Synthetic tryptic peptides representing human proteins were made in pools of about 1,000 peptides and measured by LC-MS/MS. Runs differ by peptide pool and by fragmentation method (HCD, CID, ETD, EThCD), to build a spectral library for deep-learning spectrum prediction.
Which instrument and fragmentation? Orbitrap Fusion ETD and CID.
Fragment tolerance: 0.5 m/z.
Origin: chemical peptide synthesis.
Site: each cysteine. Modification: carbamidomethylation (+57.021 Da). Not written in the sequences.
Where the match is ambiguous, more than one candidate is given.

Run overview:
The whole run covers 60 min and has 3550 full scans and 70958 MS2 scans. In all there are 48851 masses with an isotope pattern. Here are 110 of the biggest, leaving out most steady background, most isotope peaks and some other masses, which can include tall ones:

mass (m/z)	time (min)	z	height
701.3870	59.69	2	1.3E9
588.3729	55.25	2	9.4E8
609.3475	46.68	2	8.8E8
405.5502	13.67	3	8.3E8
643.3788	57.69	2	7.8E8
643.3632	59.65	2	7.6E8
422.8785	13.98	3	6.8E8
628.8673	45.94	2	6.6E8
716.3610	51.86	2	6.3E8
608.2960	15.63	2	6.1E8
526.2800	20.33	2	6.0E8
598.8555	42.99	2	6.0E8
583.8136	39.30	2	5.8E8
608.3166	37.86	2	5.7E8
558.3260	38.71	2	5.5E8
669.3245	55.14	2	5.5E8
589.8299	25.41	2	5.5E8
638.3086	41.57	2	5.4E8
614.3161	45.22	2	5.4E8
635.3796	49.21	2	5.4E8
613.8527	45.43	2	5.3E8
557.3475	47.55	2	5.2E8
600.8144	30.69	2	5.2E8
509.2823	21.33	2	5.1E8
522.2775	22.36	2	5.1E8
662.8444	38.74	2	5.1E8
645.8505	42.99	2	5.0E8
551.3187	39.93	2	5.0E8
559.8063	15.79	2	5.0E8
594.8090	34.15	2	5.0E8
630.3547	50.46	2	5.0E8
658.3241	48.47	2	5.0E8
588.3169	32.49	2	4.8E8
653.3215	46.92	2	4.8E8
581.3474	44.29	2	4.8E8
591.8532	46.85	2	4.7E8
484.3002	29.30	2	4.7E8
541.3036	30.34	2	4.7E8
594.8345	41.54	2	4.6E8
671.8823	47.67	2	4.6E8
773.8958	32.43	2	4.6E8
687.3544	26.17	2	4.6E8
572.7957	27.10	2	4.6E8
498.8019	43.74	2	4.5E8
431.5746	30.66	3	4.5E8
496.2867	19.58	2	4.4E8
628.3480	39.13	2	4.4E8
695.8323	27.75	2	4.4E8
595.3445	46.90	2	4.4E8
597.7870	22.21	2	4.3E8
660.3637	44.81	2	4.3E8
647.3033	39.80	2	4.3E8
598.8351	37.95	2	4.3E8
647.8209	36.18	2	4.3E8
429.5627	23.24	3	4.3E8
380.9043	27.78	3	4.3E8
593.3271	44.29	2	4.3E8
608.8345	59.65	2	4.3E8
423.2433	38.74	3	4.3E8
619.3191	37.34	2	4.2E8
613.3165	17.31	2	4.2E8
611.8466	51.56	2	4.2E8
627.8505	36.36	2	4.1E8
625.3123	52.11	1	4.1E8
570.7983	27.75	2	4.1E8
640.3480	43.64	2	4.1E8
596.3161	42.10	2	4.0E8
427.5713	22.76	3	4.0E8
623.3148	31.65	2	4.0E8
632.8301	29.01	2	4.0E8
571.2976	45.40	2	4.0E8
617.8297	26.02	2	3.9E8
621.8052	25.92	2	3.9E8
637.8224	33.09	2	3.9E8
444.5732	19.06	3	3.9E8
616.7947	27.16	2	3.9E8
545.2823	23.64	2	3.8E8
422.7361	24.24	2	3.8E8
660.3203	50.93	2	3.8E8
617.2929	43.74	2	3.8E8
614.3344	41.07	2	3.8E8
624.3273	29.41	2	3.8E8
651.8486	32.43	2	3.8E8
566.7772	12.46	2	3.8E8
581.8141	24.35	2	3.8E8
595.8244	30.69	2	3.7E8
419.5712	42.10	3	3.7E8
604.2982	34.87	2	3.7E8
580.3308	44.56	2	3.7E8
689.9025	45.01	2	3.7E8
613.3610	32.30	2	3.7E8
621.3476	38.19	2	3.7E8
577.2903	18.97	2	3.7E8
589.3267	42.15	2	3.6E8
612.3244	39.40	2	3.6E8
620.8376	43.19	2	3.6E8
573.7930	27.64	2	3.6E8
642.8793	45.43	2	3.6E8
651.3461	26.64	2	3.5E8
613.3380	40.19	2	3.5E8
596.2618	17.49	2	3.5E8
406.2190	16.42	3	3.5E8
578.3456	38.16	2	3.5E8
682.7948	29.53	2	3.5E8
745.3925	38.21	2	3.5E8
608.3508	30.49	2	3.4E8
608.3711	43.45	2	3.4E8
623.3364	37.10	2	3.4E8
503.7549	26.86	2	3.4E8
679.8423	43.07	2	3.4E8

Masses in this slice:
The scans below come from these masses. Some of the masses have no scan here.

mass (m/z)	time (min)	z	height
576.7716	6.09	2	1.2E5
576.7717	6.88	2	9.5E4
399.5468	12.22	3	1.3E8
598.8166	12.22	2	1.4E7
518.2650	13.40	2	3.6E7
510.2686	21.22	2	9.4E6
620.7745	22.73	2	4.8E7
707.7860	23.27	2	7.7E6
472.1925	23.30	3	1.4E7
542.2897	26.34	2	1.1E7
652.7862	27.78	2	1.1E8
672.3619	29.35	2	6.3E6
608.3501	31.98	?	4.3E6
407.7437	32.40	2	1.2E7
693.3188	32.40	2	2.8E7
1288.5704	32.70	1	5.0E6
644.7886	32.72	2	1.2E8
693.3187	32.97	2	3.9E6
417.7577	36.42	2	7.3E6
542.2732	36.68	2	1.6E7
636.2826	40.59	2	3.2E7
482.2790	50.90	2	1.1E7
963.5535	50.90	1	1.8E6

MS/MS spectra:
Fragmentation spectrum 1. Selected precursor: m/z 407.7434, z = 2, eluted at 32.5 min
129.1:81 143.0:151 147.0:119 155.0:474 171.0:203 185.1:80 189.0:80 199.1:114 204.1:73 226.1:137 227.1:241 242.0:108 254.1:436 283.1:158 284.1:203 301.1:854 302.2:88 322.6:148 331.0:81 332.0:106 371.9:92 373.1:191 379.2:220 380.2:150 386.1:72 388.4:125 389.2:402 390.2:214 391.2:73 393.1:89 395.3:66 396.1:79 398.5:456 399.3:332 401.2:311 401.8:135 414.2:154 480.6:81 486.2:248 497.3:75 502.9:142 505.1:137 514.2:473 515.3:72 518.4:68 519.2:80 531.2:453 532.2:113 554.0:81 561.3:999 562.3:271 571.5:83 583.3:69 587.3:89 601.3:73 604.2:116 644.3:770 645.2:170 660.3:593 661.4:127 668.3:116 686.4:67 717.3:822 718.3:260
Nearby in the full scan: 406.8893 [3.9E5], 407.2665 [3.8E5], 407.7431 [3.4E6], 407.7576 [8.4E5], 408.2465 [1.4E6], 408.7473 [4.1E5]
Peaks accounted for: 147.0 y1 +K, 204.1 y2 +G, 301.1 y3 +P, 414.2 y4 +L, 561.3 y5 +F, 660.3 y6 +V, 717.3 y7 +G, 155.0 b2 +PG, 254.1 b3 +V, 401.2 b4 +F, 514.2 b5 +L, 668.3 b7 +PG, 283.1 y3-H2O, 284.1 y3-NH3, 396.1 y4-H2O, 226.1 a3, 583.3 a6, 398.5 parent-H2O++, 515.3 b5 isotope, 562.3 y5 isotope, 661.4 y6 isotope, 718.3 y7 isotope
Shortlist:
1. PGVFLPGK [99%]

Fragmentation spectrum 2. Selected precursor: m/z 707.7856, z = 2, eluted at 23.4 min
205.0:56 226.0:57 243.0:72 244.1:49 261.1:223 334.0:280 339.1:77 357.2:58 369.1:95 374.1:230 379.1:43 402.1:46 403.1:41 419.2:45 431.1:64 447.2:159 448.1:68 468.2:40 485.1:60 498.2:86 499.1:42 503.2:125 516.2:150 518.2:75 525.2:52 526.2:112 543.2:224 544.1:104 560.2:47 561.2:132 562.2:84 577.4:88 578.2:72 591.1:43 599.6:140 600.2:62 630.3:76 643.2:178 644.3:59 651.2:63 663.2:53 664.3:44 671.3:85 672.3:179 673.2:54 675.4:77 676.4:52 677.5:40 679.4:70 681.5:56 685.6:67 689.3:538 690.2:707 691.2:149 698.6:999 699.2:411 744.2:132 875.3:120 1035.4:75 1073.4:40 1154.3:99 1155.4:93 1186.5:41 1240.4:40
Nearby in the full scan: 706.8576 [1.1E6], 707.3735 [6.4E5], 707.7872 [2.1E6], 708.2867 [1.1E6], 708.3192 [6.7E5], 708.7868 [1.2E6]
Peaks accounted for: 369.1 y3 +GHR, 516.2 y4 +F, 630.3 y5 +N, 744.2 y6 +N, 875.3 y7 +M, 1035.4 y8 +C, 518.2 y8++, 599.6 y9++ +Y, 671.3 b5, 1240.4 b10, 498.2 y4-H2O, 643.2 y10++ or a5, 698.6 parent-H2O++
Shortlist:
1. ESYCMNNFGHR [99%]

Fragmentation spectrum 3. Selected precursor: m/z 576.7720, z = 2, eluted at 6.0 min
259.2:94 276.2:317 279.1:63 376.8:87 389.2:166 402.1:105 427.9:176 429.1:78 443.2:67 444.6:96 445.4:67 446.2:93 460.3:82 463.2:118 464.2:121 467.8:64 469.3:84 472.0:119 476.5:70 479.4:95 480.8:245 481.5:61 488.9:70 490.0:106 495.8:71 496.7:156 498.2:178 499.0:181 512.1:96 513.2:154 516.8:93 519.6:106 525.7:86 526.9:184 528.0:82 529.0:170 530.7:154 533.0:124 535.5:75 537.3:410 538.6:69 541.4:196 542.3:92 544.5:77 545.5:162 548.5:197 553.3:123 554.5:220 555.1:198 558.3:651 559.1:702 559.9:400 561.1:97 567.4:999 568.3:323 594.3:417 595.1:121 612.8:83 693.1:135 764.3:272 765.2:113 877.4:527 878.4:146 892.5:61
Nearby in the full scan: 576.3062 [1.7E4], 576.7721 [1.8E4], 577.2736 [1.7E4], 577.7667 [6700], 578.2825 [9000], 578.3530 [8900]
Peaks accounted for: 537.3 y4, 594.3 y5 +G, 764.3 y7 +AV, 877.4 y8 +I, 276.2 b2 +FQ, 389.2 b3 +I, 460.3 b4 +A, 259.2 b2-NH3, 443.2 b4-NH3, 541.4 b5-H2O, 567.4 parent-H2O++, 765.2 y7 isotope, 878.4 y8 isotope
Shortlist:
1. FQIAVGCDDK [99%]

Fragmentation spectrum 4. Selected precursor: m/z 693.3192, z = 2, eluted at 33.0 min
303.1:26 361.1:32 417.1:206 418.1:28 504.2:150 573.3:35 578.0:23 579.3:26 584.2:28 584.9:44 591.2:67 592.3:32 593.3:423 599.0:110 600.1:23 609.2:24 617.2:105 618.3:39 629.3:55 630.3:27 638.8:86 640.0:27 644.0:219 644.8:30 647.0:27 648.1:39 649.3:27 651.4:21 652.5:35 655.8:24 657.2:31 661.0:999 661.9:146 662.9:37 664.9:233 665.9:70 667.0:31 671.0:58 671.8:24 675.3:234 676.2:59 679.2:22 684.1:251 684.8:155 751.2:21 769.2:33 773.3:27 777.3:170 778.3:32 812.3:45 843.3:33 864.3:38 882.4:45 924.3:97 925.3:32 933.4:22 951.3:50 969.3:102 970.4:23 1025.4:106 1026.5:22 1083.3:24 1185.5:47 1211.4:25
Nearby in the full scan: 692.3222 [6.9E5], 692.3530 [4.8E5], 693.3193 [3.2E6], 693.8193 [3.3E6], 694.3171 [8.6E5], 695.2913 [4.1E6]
Peaks accounted for: 303.1 y2 +QR, 417.1 y3 +N, 504.2 y4 +S, 617.2 y5 +L, 777.3 y6 +C, 924.3 y7 +F, 1025.4 y8 +T, 1185.5 y9 +C, 593.3 y9++, 361.1 b3 +SIC, 609.2 b5 +TF, 769.2 b6 +C, 882.4 b7 +L, 969.3 b8 +S, 1083.3 b9 +N, 1211.4 b10 +Q, 591.2 b5-H2O, 751.2 b6-H2O, 864.3 b7-H2O, 951.3 b8-H2O, 684.1 parent-H2O++, 418.1 y3 isotope, 592.3 b5-H2O isotope, 618.3 y5 isotope, 778.3 y6 isotope, 925.3 y7 isotope, 970.4 b8 isotope, 1026.5 y8 isotope
Shortlist:
1. SICTFCLSNQR [99%]

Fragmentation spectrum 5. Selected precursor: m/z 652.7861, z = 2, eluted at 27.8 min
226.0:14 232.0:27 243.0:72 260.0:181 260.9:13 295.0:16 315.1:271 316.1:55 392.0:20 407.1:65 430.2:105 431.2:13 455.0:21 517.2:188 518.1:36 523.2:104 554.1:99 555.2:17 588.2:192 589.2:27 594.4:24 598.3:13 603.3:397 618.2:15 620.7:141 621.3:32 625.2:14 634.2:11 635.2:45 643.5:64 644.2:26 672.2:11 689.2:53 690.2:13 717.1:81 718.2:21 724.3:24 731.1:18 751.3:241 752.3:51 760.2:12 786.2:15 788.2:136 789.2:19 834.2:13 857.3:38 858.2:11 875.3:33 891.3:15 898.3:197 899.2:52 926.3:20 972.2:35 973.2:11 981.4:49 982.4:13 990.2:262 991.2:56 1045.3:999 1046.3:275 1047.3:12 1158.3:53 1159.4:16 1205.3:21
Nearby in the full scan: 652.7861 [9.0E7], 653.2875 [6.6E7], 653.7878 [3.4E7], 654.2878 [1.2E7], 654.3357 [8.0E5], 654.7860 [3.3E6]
Peaks accounted for: 315.1 y3 +PAK, 430.2 y4 +D, 517.2 y5 +S, 588.2 y6 +A, 751.3 y7 +Y, 898.3 y8 +M(ox), 1045.3 y9 +F, 523.2 y9++, 1205.3 y10 +C, 603.3 y10++, 260.0 b2 +VC, 407.1 b3 +F, 554.1 b4 +M(ox), 717.1 b5 +Y, 788.2 b6 +A, 875.3 b7 +S, 990.2 b8 +D, 1158.3 b10 +PA, 243.0 b2-NH3, 857.3 b7-H2O, 972.2 b8-H2O, 232.0 a2, 689.2 a5, 431.2 y4 isotope, 518.1 y5 isotope, 555.2 b4 isotope, 589.2 y6 isotope, 718.2 b5 isotope, 752.3 y7 isotope, 789.2 b6 isotope, 858.2 b7-H2O isotope, 899.2 y8 isotope, 973.2 b8-H2O isotope, 991.2 b8 isotope, 1046.3 y9 isotope, 1159.4 b10 isotope
Shortlist:
1. VCFM(ox)YASDPAK [99%]

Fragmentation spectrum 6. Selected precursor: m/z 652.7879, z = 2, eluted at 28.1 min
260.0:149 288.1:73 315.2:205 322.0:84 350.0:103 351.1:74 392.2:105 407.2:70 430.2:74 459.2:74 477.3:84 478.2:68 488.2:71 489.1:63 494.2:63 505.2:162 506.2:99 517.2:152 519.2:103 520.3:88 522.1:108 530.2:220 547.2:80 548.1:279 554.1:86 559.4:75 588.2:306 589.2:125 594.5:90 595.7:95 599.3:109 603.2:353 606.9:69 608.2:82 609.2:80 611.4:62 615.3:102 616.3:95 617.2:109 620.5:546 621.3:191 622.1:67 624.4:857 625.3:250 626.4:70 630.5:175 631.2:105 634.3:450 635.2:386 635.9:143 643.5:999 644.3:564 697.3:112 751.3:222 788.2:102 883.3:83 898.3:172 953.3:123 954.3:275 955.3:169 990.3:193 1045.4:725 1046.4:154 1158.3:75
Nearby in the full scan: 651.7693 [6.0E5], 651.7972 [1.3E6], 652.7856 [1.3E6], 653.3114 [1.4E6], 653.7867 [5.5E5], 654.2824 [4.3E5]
The same precursor as scan 5 and at about the same time. Shared peaks include that scan's y3, y4, y5, y6, y7, y8, y9 and y10++.
Peaks accounted for: 315.2 y3 +PAK, 430.2 y4 +D, 517.2 y5 +S, 588.2 y6 +A, 751.3 y7 +Y, 898.3 y8 +M(ox), 1045.4 y9 +F, 603.2 y10++ +C, 260.0 b2 +VC, 407.2 b3 +F, 554.1 b4 +M(ox), 788.2 b6 +YA, 990.3 b8 +SD, 1158.3 b10 +PA, 643.5 parent-H2O++, 589.2 y6 isotope, 1046.4 y9 isotope
Shortlist:
1. VCFM(ox)YASDPAK [99%]

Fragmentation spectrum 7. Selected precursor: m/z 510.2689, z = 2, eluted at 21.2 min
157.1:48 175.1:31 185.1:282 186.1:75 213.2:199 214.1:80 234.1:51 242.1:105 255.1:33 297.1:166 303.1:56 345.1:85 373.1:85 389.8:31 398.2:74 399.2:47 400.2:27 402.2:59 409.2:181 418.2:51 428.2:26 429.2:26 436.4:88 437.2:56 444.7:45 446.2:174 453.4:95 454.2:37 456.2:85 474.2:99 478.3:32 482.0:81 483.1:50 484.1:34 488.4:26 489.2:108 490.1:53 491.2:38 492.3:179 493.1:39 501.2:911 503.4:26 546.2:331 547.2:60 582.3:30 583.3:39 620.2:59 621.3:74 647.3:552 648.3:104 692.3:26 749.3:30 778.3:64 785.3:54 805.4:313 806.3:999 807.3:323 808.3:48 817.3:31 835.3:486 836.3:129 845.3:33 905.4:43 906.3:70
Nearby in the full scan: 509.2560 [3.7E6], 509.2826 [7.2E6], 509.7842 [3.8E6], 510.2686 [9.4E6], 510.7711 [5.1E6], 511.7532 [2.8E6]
Peaks accounted for: 175.1 y1 +R, 303.1 y2 +Q, 402.2 y3 +V, 489.2 y4 +S, 546.2 y5 +G, 647.3 y6 +T, 778.3 y7 +M, 835.3 y8 +G, 418.2 y8++, 906.3 y9 +A, 185.1 b2 +LA, 242.1 b3 +G, 373.1 b4 +M, 474.2 b5 +T, 845.3 b9, 409.2 y8-H2O++, 456.2 b5-H2O, 345.1 a4, 446.2 a5, 501.2 parent-H2O++, 547.2 y5 isotope, 648.3 y6 isotope, 836.3 y8 isotope
Shortlist:
1. LAGMTGSVQR [99%]

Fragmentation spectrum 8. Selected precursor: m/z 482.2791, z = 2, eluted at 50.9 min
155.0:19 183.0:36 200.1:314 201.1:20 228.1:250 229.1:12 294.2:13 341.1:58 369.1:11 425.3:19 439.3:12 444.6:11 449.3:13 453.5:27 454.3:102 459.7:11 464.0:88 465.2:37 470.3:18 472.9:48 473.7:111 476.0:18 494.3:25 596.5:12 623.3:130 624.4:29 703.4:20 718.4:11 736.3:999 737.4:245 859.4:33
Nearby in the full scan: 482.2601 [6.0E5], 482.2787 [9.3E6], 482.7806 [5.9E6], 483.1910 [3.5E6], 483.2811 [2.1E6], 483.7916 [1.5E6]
Peaks accounted for: 294.2 y2 +FK, 494.3 y4 +SL, 623.3 y5 +E, 736.3 y6 +L, 228.1 b2 +NI, 341.1 b3 +L, 718.4 y6-H2O, 200.1 a2, 624.4 y5 isotope, 737.4 y6 isotope
Shortlist:
1. NILESLFK [99%]

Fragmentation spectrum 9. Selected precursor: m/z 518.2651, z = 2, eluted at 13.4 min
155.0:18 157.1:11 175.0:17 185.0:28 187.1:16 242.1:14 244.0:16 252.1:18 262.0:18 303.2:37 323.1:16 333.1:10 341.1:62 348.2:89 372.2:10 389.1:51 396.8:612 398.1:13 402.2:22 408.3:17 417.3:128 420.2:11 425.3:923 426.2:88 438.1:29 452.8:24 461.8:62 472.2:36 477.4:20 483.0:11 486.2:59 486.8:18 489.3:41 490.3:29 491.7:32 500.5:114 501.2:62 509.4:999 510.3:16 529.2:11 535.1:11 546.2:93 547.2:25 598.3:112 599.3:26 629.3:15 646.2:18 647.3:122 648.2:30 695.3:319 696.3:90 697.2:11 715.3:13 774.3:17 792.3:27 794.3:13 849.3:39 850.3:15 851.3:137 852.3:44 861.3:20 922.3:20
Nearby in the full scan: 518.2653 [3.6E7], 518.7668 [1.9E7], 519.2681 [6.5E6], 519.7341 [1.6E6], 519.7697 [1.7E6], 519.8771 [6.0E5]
Relative to scan 7, this peptide measures about 15.99 Da heavier. The peaks in common include scan 7's b2, y2, y3, y4, y5 and y6. Moved by the same mass: scan 7's b4 to 389.1, y8 to 851.3, y9 to 922.3.
Peaks accounted for: 303.2 y2 +QR, 402.2 y3 +V, 489.3 y4 +S, 546.2 y5 +G, 647.3 y6 +T, 851.3 y8 +GM(ox), 922.3 y9 +A, 461.8 y9++, 185.0 b2 +LA, 389.1 b4 +GM(ox), 417.3 y8-H2O++, 509.4 parent-H2O++, 648.2 y6 isotope, 852.3 y8 isotope
Shortlist:
1. LAGM(ox)TGSVQR [99%]

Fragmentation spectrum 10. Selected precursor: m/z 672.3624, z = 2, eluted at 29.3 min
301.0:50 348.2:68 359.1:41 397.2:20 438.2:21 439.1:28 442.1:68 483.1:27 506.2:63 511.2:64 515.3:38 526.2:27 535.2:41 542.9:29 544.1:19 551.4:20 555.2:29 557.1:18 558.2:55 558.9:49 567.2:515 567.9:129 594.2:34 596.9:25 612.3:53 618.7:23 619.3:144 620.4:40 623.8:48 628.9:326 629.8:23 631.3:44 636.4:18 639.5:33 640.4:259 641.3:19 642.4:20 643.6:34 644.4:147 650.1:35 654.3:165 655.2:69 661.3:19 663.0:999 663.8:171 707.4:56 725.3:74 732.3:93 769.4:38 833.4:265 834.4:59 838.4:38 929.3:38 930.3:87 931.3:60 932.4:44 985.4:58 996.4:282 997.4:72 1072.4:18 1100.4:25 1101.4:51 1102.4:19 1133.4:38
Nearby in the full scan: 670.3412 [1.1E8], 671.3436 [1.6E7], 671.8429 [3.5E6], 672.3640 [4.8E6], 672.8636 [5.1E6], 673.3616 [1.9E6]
Peaks accounted for: no assignments
Shortlist: unknown

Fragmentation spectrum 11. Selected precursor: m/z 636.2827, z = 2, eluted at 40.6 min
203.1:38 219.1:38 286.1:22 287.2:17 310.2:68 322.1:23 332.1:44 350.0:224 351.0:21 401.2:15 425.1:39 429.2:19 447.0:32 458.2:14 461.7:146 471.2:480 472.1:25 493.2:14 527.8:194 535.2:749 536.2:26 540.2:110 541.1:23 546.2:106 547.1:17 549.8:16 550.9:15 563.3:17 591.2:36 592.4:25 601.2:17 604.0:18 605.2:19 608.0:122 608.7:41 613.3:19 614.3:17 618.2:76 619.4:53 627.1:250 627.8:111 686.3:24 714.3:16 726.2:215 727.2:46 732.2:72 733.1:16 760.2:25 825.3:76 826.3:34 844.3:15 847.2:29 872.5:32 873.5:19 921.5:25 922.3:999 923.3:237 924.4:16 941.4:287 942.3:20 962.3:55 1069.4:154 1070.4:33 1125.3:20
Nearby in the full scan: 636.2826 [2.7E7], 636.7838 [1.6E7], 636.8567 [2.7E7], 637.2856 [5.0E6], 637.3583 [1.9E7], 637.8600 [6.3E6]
Peaks accounted for: 310.2 y2 +YK, 425.1 y3 +D, 540.2 y4 +D, 726.2 y5 +W, 825.3 y6 +V, 922.3 y7 +P, 461.7 y7++, 1069.4 y8 +F, 535.2 y8++, 203.1 b2 +SD, 350.0 b3 +F, 447.0 b4 +P, 546.2 b5 +V, 732.2 b6 +W, 847.2 b7 +D, 962.3 b8 +D, 1125.3 b9 +Y, 332.1 b3-H2O, 322.1 a3, 627.1 parent-H2O++, 351.0 b3 isotope, 541.1 y4 isotope, 547.1 b5 isotope, 727.2 y5 isotope, 733.1 b6 isotope, 826.3 y6 isotope, 923.3 y7 isotope, 1070.4 y8 isotope
Shortlist:
1. SDFPVWDDYK [99%]

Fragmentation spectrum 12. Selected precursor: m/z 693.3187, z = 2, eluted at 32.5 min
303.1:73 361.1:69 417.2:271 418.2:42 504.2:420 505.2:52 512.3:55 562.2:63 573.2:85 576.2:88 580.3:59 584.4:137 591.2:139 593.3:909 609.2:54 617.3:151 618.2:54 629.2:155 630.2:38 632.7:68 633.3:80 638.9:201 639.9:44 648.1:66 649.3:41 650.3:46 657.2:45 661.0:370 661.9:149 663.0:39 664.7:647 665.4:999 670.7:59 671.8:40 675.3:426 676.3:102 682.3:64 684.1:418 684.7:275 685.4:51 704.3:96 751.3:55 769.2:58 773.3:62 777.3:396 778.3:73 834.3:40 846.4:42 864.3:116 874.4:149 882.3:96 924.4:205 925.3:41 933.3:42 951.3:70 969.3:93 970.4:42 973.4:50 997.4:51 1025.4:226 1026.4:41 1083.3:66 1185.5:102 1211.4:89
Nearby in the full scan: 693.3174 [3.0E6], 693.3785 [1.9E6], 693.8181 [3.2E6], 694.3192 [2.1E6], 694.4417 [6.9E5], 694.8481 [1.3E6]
The same precursor as scan 4 and at about the same time. The peaks in common include scan 4's y3, y4, y5, y6, y7, y8, y9 and y9++.
Peaks accounted for: 303.1 y2 +QR, 417.2 y3 +N, 504.2 y4 +S, 617.3 y5 +L, 777.3 y6 +C, 924.4 y7 +F, 1025.4 y8 +T, 1185.5 y9 +C, 593.3 y9++, 361.1 b3 +SIC, 609.2 b5 +TF, 769.2 b6 +C, 882.3 b7 +L, 969.3 b8 +S, 1083.3 b9 +N, 1211.4 b10 +Q, 584.4 y9-H2O++, 591.2 b5-H2O, 751.3 b6-H2O, 864.3 b7-H2O, 951.3 b8-H2O, 684.1 parent-H2O++, 418.2 y3 isotope, 505.2 y4 isotope, 618.2 y5 isotope, 778.3 y6 isotope, 925.3 y7 isotope, 970.4 b8 isotope, 1026.4 y8 isotope
Shortlist:
1. SICTFCLSNQR [99%]

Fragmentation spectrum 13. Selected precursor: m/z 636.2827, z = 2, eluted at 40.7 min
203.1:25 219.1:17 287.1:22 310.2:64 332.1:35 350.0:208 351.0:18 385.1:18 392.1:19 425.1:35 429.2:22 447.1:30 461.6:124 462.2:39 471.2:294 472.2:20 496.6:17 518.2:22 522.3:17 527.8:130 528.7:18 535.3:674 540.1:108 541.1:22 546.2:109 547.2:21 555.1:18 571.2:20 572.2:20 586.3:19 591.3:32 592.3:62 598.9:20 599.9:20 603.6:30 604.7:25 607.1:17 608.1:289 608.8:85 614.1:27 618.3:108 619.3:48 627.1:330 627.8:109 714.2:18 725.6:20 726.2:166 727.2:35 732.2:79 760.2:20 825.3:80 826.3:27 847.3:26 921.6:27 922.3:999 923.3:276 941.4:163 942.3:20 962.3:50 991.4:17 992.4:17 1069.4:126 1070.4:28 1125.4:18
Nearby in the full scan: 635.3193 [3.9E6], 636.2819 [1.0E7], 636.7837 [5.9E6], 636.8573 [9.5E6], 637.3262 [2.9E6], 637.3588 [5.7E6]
Same precursor as scan 11 and at about the same time. Recurring here: that scan's y3, y4, y5, y6, y7, y7++, y8 and y8++.
Peaks accounted for: 310.2 y2 +YK, 425.1 y3 +D, 540.1 y4 +D, 726.2 y5 +W, 825.3 y6 +V, 922.3 y7 +P, 461.6 y7++, 1069.4 y8 +F, 535.3 y8++, 203.1 b2 +SD, 350.0 b3 +F, 447.1 b4 +P, 546.2 b5 +V, 732.2 b6 +W, 847.3 b7 +D, 962.3 b8 +D, 1125.4 b9 +Y, 332.1 b3-H2O, 429.2 b4-H2O, 518.2 a5, 627.1 parent-H2O++, 351.0 b3 isotope, 541.1 y4 isotope, 547.2 b5 isotope, 727.2 y5 isotope, 826.3 y6 isotope, 923.3 y7 isotope, 1070.4 y8 isotope
Shortlist:
1. SDFPVWDDYK [99%]

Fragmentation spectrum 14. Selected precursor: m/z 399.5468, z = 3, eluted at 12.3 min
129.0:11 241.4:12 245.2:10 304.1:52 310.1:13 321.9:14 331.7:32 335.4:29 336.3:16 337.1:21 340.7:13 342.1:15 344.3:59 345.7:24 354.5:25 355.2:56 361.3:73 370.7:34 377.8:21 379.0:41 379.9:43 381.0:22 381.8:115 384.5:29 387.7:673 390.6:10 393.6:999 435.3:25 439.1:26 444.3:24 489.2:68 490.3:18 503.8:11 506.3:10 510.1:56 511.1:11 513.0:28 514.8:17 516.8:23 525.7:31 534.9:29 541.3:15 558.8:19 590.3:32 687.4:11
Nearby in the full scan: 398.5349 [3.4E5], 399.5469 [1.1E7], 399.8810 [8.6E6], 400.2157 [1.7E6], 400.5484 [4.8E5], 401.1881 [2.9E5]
Peaks accounted for: 489.2 y4, 590.3 y5 +T, 344.3 y6++ +P, 379.9 y7++ +A, 444.3 y8++ +E, 513.0 y9++ +H, 439.1 b4, 510.1 b5 +A, 304.1 b6++ +P, 525.7 b10++, 393.6 parent-H2O+++, 490.3 y4 isotope, 511.1 b5 isotope
Shortlist:
1. N(deam)GHEAPTTKIK [98%]

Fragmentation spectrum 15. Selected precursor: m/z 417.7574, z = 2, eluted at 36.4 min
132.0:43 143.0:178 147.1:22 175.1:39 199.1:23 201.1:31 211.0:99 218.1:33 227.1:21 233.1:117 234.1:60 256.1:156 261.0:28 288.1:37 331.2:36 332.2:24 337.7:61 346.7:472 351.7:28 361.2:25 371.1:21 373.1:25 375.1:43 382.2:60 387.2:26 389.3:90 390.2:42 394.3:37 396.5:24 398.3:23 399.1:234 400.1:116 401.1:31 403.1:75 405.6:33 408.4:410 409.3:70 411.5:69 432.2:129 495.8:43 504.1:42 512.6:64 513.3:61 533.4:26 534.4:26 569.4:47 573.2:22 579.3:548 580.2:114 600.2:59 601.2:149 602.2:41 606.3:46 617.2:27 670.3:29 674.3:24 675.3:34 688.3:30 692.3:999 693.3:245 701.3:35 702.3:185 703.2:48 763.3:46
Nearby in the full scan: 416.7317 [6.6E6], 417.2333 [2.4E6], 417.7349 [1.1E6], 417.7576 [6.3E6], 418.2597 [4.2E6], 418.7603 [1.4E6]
Peaks accounted for: 147.1 y1 +K, 218.1 y2 +A, 331.2 y3 +I, 432.2 y4 +T, 579.3 y5 +F, 692.3 y6 +L, 346.7 y6++, 763.3 y7 +A, 143.0 b2 +AA, 256.1 b3 +L, 403.1 b4 +F, 504.1 b5 +T, 688.3 b7 +IA, 201.1 y2-NH3, 674.3 y6-H2O, 675.3 y6-NH3, 670.3 b7-H2O, 408.4 parent-H2O++, 580.2 y5 isotope, 693.3 y6 isotope
Shortlist:
1. AALFTIAK [99%]

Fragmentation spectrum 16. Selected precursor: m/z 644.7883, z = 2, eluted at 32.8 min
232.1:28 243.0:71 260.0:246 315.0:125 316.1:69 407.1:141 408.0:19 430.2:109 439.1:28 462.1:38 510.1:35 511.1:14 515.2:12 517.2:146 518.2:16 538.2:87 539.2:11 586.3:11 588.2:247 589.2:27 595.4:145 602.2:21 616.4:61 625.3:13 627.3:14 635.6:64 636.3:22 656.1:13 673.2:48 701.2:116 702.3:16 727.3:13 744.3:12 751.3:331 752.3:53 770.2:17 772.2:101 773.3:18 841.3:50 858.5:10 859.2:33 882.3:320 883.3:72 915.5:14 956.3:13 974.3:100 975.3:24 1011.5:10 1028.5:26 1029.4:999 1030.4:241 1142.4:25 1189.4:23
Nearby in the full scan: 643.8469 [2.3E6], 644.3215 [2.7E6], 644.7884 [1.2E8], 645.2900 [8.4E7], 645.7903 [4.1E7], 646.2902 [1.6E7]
Against scan 5, the neutral mass is about 16.00 Da lighter. Recurring here: scan 5's b2, b3, y3, y4, y5, y6 and y7. Shifted by that mass: scan 5's b4 to 538.2, b5 to 701.2, b6 to 772.2, b7 to 859.2, b8 to 974.3.
Peaks accounted for: 315.0 y3 +PAK, 430.2 y4 +D, 517.2 y5 +S, 588.2 y6 +A, 751.3 y7 +Y, 882.3 y8 +M, 1029.4 y9 +F, 1189.4 y10 +C, 595.4 y10++, 260.0 b2 +VC, 407.1 b3 +F, 538.2 b4 +M, 701.2 b5 +Y, 772.2 b6 +A, 859.2 b7 +S, 974.3 b8 +D, 1142.4 b10 +PA, 243.0 b2-NH3, 841.3 b7-H2O, 956.3 b8-H2O, 232.1 a2, 510.1 a4, 673.2 a5, 408.0 b3 isotope, 518.2 y5 isotope, 539.2 b4 isotope, 589.2 y6 isotope, 702.3 b5 isotope, 752.3 y7 isotope, 773.3 b6 isotope, 883.3 y8 isotope, 975.3 b8 isotope, 1030.4 y9 isotope
Shortlist:
1. VCFMYASDPAK [99%]

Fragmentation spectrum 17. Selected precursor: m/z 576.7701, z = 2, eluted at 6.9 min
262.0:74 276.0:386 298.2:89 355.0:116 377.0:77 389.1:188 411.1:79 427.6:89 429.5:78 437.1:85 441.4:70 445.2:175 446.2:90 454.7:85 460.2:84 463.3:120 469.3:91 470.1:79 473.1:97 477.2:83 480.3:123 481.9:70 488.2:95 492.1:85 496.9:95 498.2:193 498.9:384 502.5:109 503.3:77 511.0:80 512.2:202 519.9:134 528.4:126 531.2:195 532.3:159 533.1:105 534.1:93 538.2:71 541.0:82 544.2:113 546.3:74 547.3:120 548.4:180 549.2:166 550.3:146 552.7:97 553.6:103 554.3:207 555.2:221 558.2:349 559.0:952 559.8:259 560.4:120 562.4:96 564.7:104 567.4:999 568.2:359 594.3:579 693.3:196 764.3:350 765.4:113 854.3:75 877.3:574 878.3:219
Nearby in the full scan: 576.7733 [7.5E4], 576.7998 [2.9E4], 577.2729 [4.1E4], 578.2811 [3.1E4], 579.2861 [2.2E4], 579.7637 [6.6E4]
Same precursor as scan 3. Shared peaks include scan 3's b2, b3, b4, y5, y7 and y8.
Peaks accounted for: 262.0 y2 +DK, 377.0 y3 +D, 594.3 y5 +GC, 693.3 y6 +V, 764.3 y7 +A, 877.3 y8 +I, 276.0 b2 +FQ, 389.1 b3 +I, 460.2 b4 +A, 567.4 parent-H2O++, 765.4 y7 isotope, 878.3 y8 isotope
Shortlist:
1. FQIAVGCDDK [99%]

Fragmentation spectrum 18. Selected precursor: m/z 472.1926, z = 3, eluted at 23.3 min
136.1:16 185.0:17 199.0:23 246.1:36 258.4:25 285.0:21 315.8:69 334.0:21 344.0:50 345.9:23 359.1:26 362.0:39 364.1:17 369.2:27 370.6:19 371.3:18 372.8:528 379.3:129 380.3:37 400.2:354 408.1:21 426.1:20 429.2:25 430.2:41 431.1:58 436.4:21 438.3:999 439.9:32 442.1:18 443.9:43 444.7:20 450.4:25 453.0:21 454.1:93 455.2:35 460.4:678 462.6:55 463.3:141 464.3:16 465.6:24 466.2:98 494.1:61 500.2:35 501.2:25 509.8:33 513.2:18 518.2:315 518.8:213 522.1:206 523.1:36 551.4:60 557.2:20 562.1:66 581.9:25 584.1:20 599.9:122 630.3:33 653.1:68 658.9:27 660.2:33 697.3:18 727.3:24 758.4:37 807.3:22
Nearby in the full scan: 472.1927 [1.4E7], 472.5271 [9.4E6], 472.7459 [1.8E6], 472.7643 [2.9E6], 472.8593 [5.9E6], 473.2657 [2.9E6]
The same neutral mass as scan 2, at another charge and at about the same time. Recurring here: that scan's y3, y5, y8++ and y9++.
Peaks accounted for: 369.2 y3 +GHR, 630.3 y5 +NF, 315.8 y5++, 372.8 y6++ +N, 438.3 y7++ +M, 518.2 y8++ +C, 599.9 y9++ +Y, 400.2 y9+++, 199.0 b2-H2O, 522.1 b4-H2O, 466.2 parent-H2O+++, 523.1 b4-H2O isotope
Shortlist:
1. ESYCMNNFGHR [99%]

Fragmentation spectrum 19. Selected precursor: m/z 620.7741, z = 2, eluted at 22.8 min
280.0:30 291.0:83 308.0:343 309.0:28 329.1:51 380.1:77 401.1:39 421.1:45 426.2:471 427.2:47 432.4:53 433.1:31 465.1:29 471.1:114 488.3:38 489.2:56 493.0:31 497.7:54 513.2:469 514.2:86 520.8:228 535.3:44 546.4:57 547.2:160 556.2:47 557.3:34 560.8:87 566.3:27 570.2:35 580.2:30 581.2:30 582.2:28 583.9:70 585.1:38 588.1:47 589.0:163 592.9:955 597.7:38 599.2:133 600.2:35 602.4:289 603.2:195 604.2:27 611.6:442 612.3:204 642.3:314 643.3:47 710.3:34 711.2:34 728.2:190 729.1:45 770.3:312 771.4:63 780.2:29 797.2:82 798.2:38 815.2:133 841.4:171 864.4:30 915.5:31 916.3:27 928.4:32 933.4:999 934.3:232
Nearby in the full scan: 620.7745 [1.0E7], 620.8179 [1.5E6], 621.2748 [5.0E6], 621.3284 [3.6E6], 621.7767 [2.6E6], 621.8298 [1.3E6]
Peaks accounted for: 329.1 y3 +GPR, 426.2 y4 +P, 513.2 y5 +S, 642.3 y6 +E, 770.3 y7 +Q, 933.4 y8 +Y, 547.2 y9++ +C, 308.0 b2 +FC, 471.1 b3 +Y, 599.2 b4 +Q, 728.2 b5 +E, 815.2 b6 +S, 291.0 b2-NH3, 710.3 b5-H2O, 797.2 b6-H2O, 280.0 a2, 611.6 parent-H2O++, 427.2 y4 isotope, 514.2 y5 isotope, 600.2 b4 isotope, 643.3 y6 isotope, 729.1 b5 isotope, 771.4 y7 isotope, 934.3 y8 isotope
Shortlist:
1. FCYQESPGPR [99%]

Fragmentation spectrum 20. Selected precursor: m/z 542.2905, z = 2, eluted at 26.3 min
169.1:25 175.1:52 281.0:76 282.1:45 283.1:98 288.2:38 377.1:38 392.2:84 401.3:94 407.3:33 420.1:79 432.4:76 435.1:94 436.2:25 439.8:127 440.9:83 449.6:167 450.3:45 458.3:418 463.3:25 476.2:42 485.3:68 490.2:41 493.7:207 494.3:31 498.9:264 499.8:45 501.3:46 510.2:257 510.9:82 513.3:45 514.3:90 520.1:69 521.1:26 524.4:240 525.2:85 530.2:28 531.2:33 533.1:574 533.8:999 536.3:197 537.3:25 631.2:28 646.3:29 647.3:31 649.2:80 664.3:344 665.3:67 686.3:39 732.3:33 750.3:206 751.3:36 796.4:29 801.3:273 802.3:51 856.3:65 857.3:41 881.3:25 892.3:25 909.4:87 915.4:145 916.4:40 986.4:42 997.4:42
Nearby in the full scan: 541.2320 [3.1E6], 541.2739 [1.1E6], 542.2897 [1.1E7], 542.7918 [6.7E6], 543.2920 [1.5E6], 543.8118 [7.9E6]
Peaks accounted for: 175.1 y1 +R, 288.2 y2 +L, 435.1 y3 +F, 536.3 y4 +T, 664.3 y5 +Q, 801.3 y6 +H, 401.3 y6++, 915.4 y7 +N, 458.3 y7++, 986.4 y8 +A, 493.7 y8++, 169.1 b2 +PA, 283.1 b3 +N, 420.1 b4 +H, 649.2 b6 +QT, 796.4 b7 +F, 909.4 b8 +L, 646.3 y5-H2O, 647.3 y5-NH3, 530.2 b5-H2O, 531.2 b5-NH3, 631.2 b6-H2O, 892.3 b8-NH3, 520.1 a5, 392.2 a4 or y6-H2O++, 533.1 parent-H2O++, 436.2 y3 isotope, 537.3 y4 isotope, 665.3 y5 isotope, 802.3 y6 isotope, 916.4 y7 isotope
Shortlist:
1. PANHQTFLR [99%]

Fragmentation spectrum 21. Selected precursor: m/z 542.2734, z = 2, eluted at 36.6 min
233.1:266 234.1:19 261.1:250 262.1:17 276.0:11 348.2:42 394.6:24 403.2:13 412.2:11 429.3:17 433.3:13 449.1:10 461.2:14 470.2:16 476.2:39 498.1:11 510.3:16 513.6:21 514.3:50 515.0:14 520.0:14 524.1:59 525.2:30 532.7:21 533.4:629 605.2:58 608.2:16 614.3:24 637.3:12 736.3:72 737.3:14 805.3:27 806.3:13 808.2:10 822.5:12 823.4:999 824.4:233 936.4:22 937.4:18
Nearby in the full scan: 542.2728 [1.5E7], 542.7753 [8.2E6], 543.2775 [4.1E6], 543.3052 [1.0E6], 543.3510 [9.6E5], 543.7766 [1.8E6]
Peaks accounted for: 476.2 y4, 605.2 y5 +E, 736.3 y6 +M, 823.4 y7 +S, 936.4 y8 +L, 261.1 b2 +FL, 348.2 b3 +S, 608.2 b5 +ME, 805.3 y7-H2O, 233.1 a2, 533.4 parent-H2O++, 737.3 y6 isotope, 824.4 y7 isotope
Shortlist:
1. FLSMESIEK [99%]

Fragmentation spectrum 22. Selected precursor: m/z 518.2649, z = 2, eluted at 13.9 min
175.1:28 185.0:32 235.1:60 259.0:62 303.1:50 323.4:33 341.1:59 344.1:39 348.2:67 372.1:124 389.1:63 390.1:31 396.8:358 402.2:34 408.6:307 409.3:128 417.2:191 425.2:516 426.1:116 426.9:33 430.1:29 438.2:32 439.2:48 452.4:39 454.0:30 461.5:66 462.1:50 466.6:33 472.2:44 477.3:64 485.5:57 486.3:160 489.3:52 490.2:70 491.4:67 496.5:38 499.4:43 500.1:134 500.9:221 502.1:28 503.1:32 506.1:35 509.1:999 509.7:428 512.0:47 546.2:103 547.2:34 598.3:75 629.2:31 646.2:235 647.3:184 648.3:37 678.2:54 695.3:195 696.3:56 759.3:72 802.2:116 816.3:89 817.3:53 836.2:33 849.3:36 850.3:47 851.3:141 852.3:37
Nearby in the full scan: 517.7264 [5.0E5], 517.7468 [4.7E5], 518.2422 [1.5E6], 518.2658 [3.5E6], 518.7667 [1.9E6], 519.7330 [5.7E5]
The same precursor as scan 9 and at about the same time. Shared peaks include that scan's b2, b4, y2, y3, y4, y5 and y8.
Peaks accounted for: 175.1 y1 +R, 303.1 y2 +Q, 402.2 y3 +V, 489.3 y4 +S, 546.2 y5 +G, 851.3 y8 +GM(ox)T, 185.0 b2 +LA, 389.1 b4 +GM(ox), 490.2 b5 +T, 629.2 y6-H2O, 417.2 y8-H2O++, 372.1 b4-NH3, 509.1 parent-H2O++, 852.3 y8 isotope
Shortlist:
1. LAGM(ox)TGSVQR [99%]

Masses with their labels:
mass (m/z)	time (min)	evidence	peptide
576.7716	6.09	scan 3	FQIAVGCDDK
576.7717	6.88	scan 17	FQIAVGCDDK
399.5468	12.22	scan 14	N(deam)GHEAPTTKIK
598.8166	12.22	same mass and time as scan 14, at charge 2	N(deam)GHEAPTTKIK
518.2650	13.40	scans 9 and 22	LAGM(ox)TGSVQR
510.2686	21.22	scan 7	LAGMTGSVQR
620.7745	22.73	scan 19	FCYQESPGPR
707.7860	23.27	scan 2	ESYCMNNFGHR
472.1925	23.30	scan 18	ESYCMNNFGHR
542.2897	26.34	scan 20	PANHQTFLR
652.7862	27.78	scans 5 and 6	VCFM(ox)YASDPAK
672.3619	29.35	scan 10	unknown
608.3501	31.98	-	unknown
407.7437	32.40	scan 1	PGVFLPGK
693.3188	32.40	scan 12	SICTFCLSNQR
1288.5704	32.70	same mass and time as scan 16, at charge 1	VCFMYASDPAK
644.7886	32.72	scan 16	VCFMYASDPAK
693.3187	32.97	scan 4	SICTFCLSNQR
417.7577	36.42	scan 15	AALFTIAK
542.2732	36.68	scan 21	FLSMESIEK
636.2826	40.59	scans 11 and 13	SDFPVWDDYK
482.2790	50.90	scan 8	NILESLFK
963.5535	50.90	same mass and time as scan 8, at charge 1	NILESLFK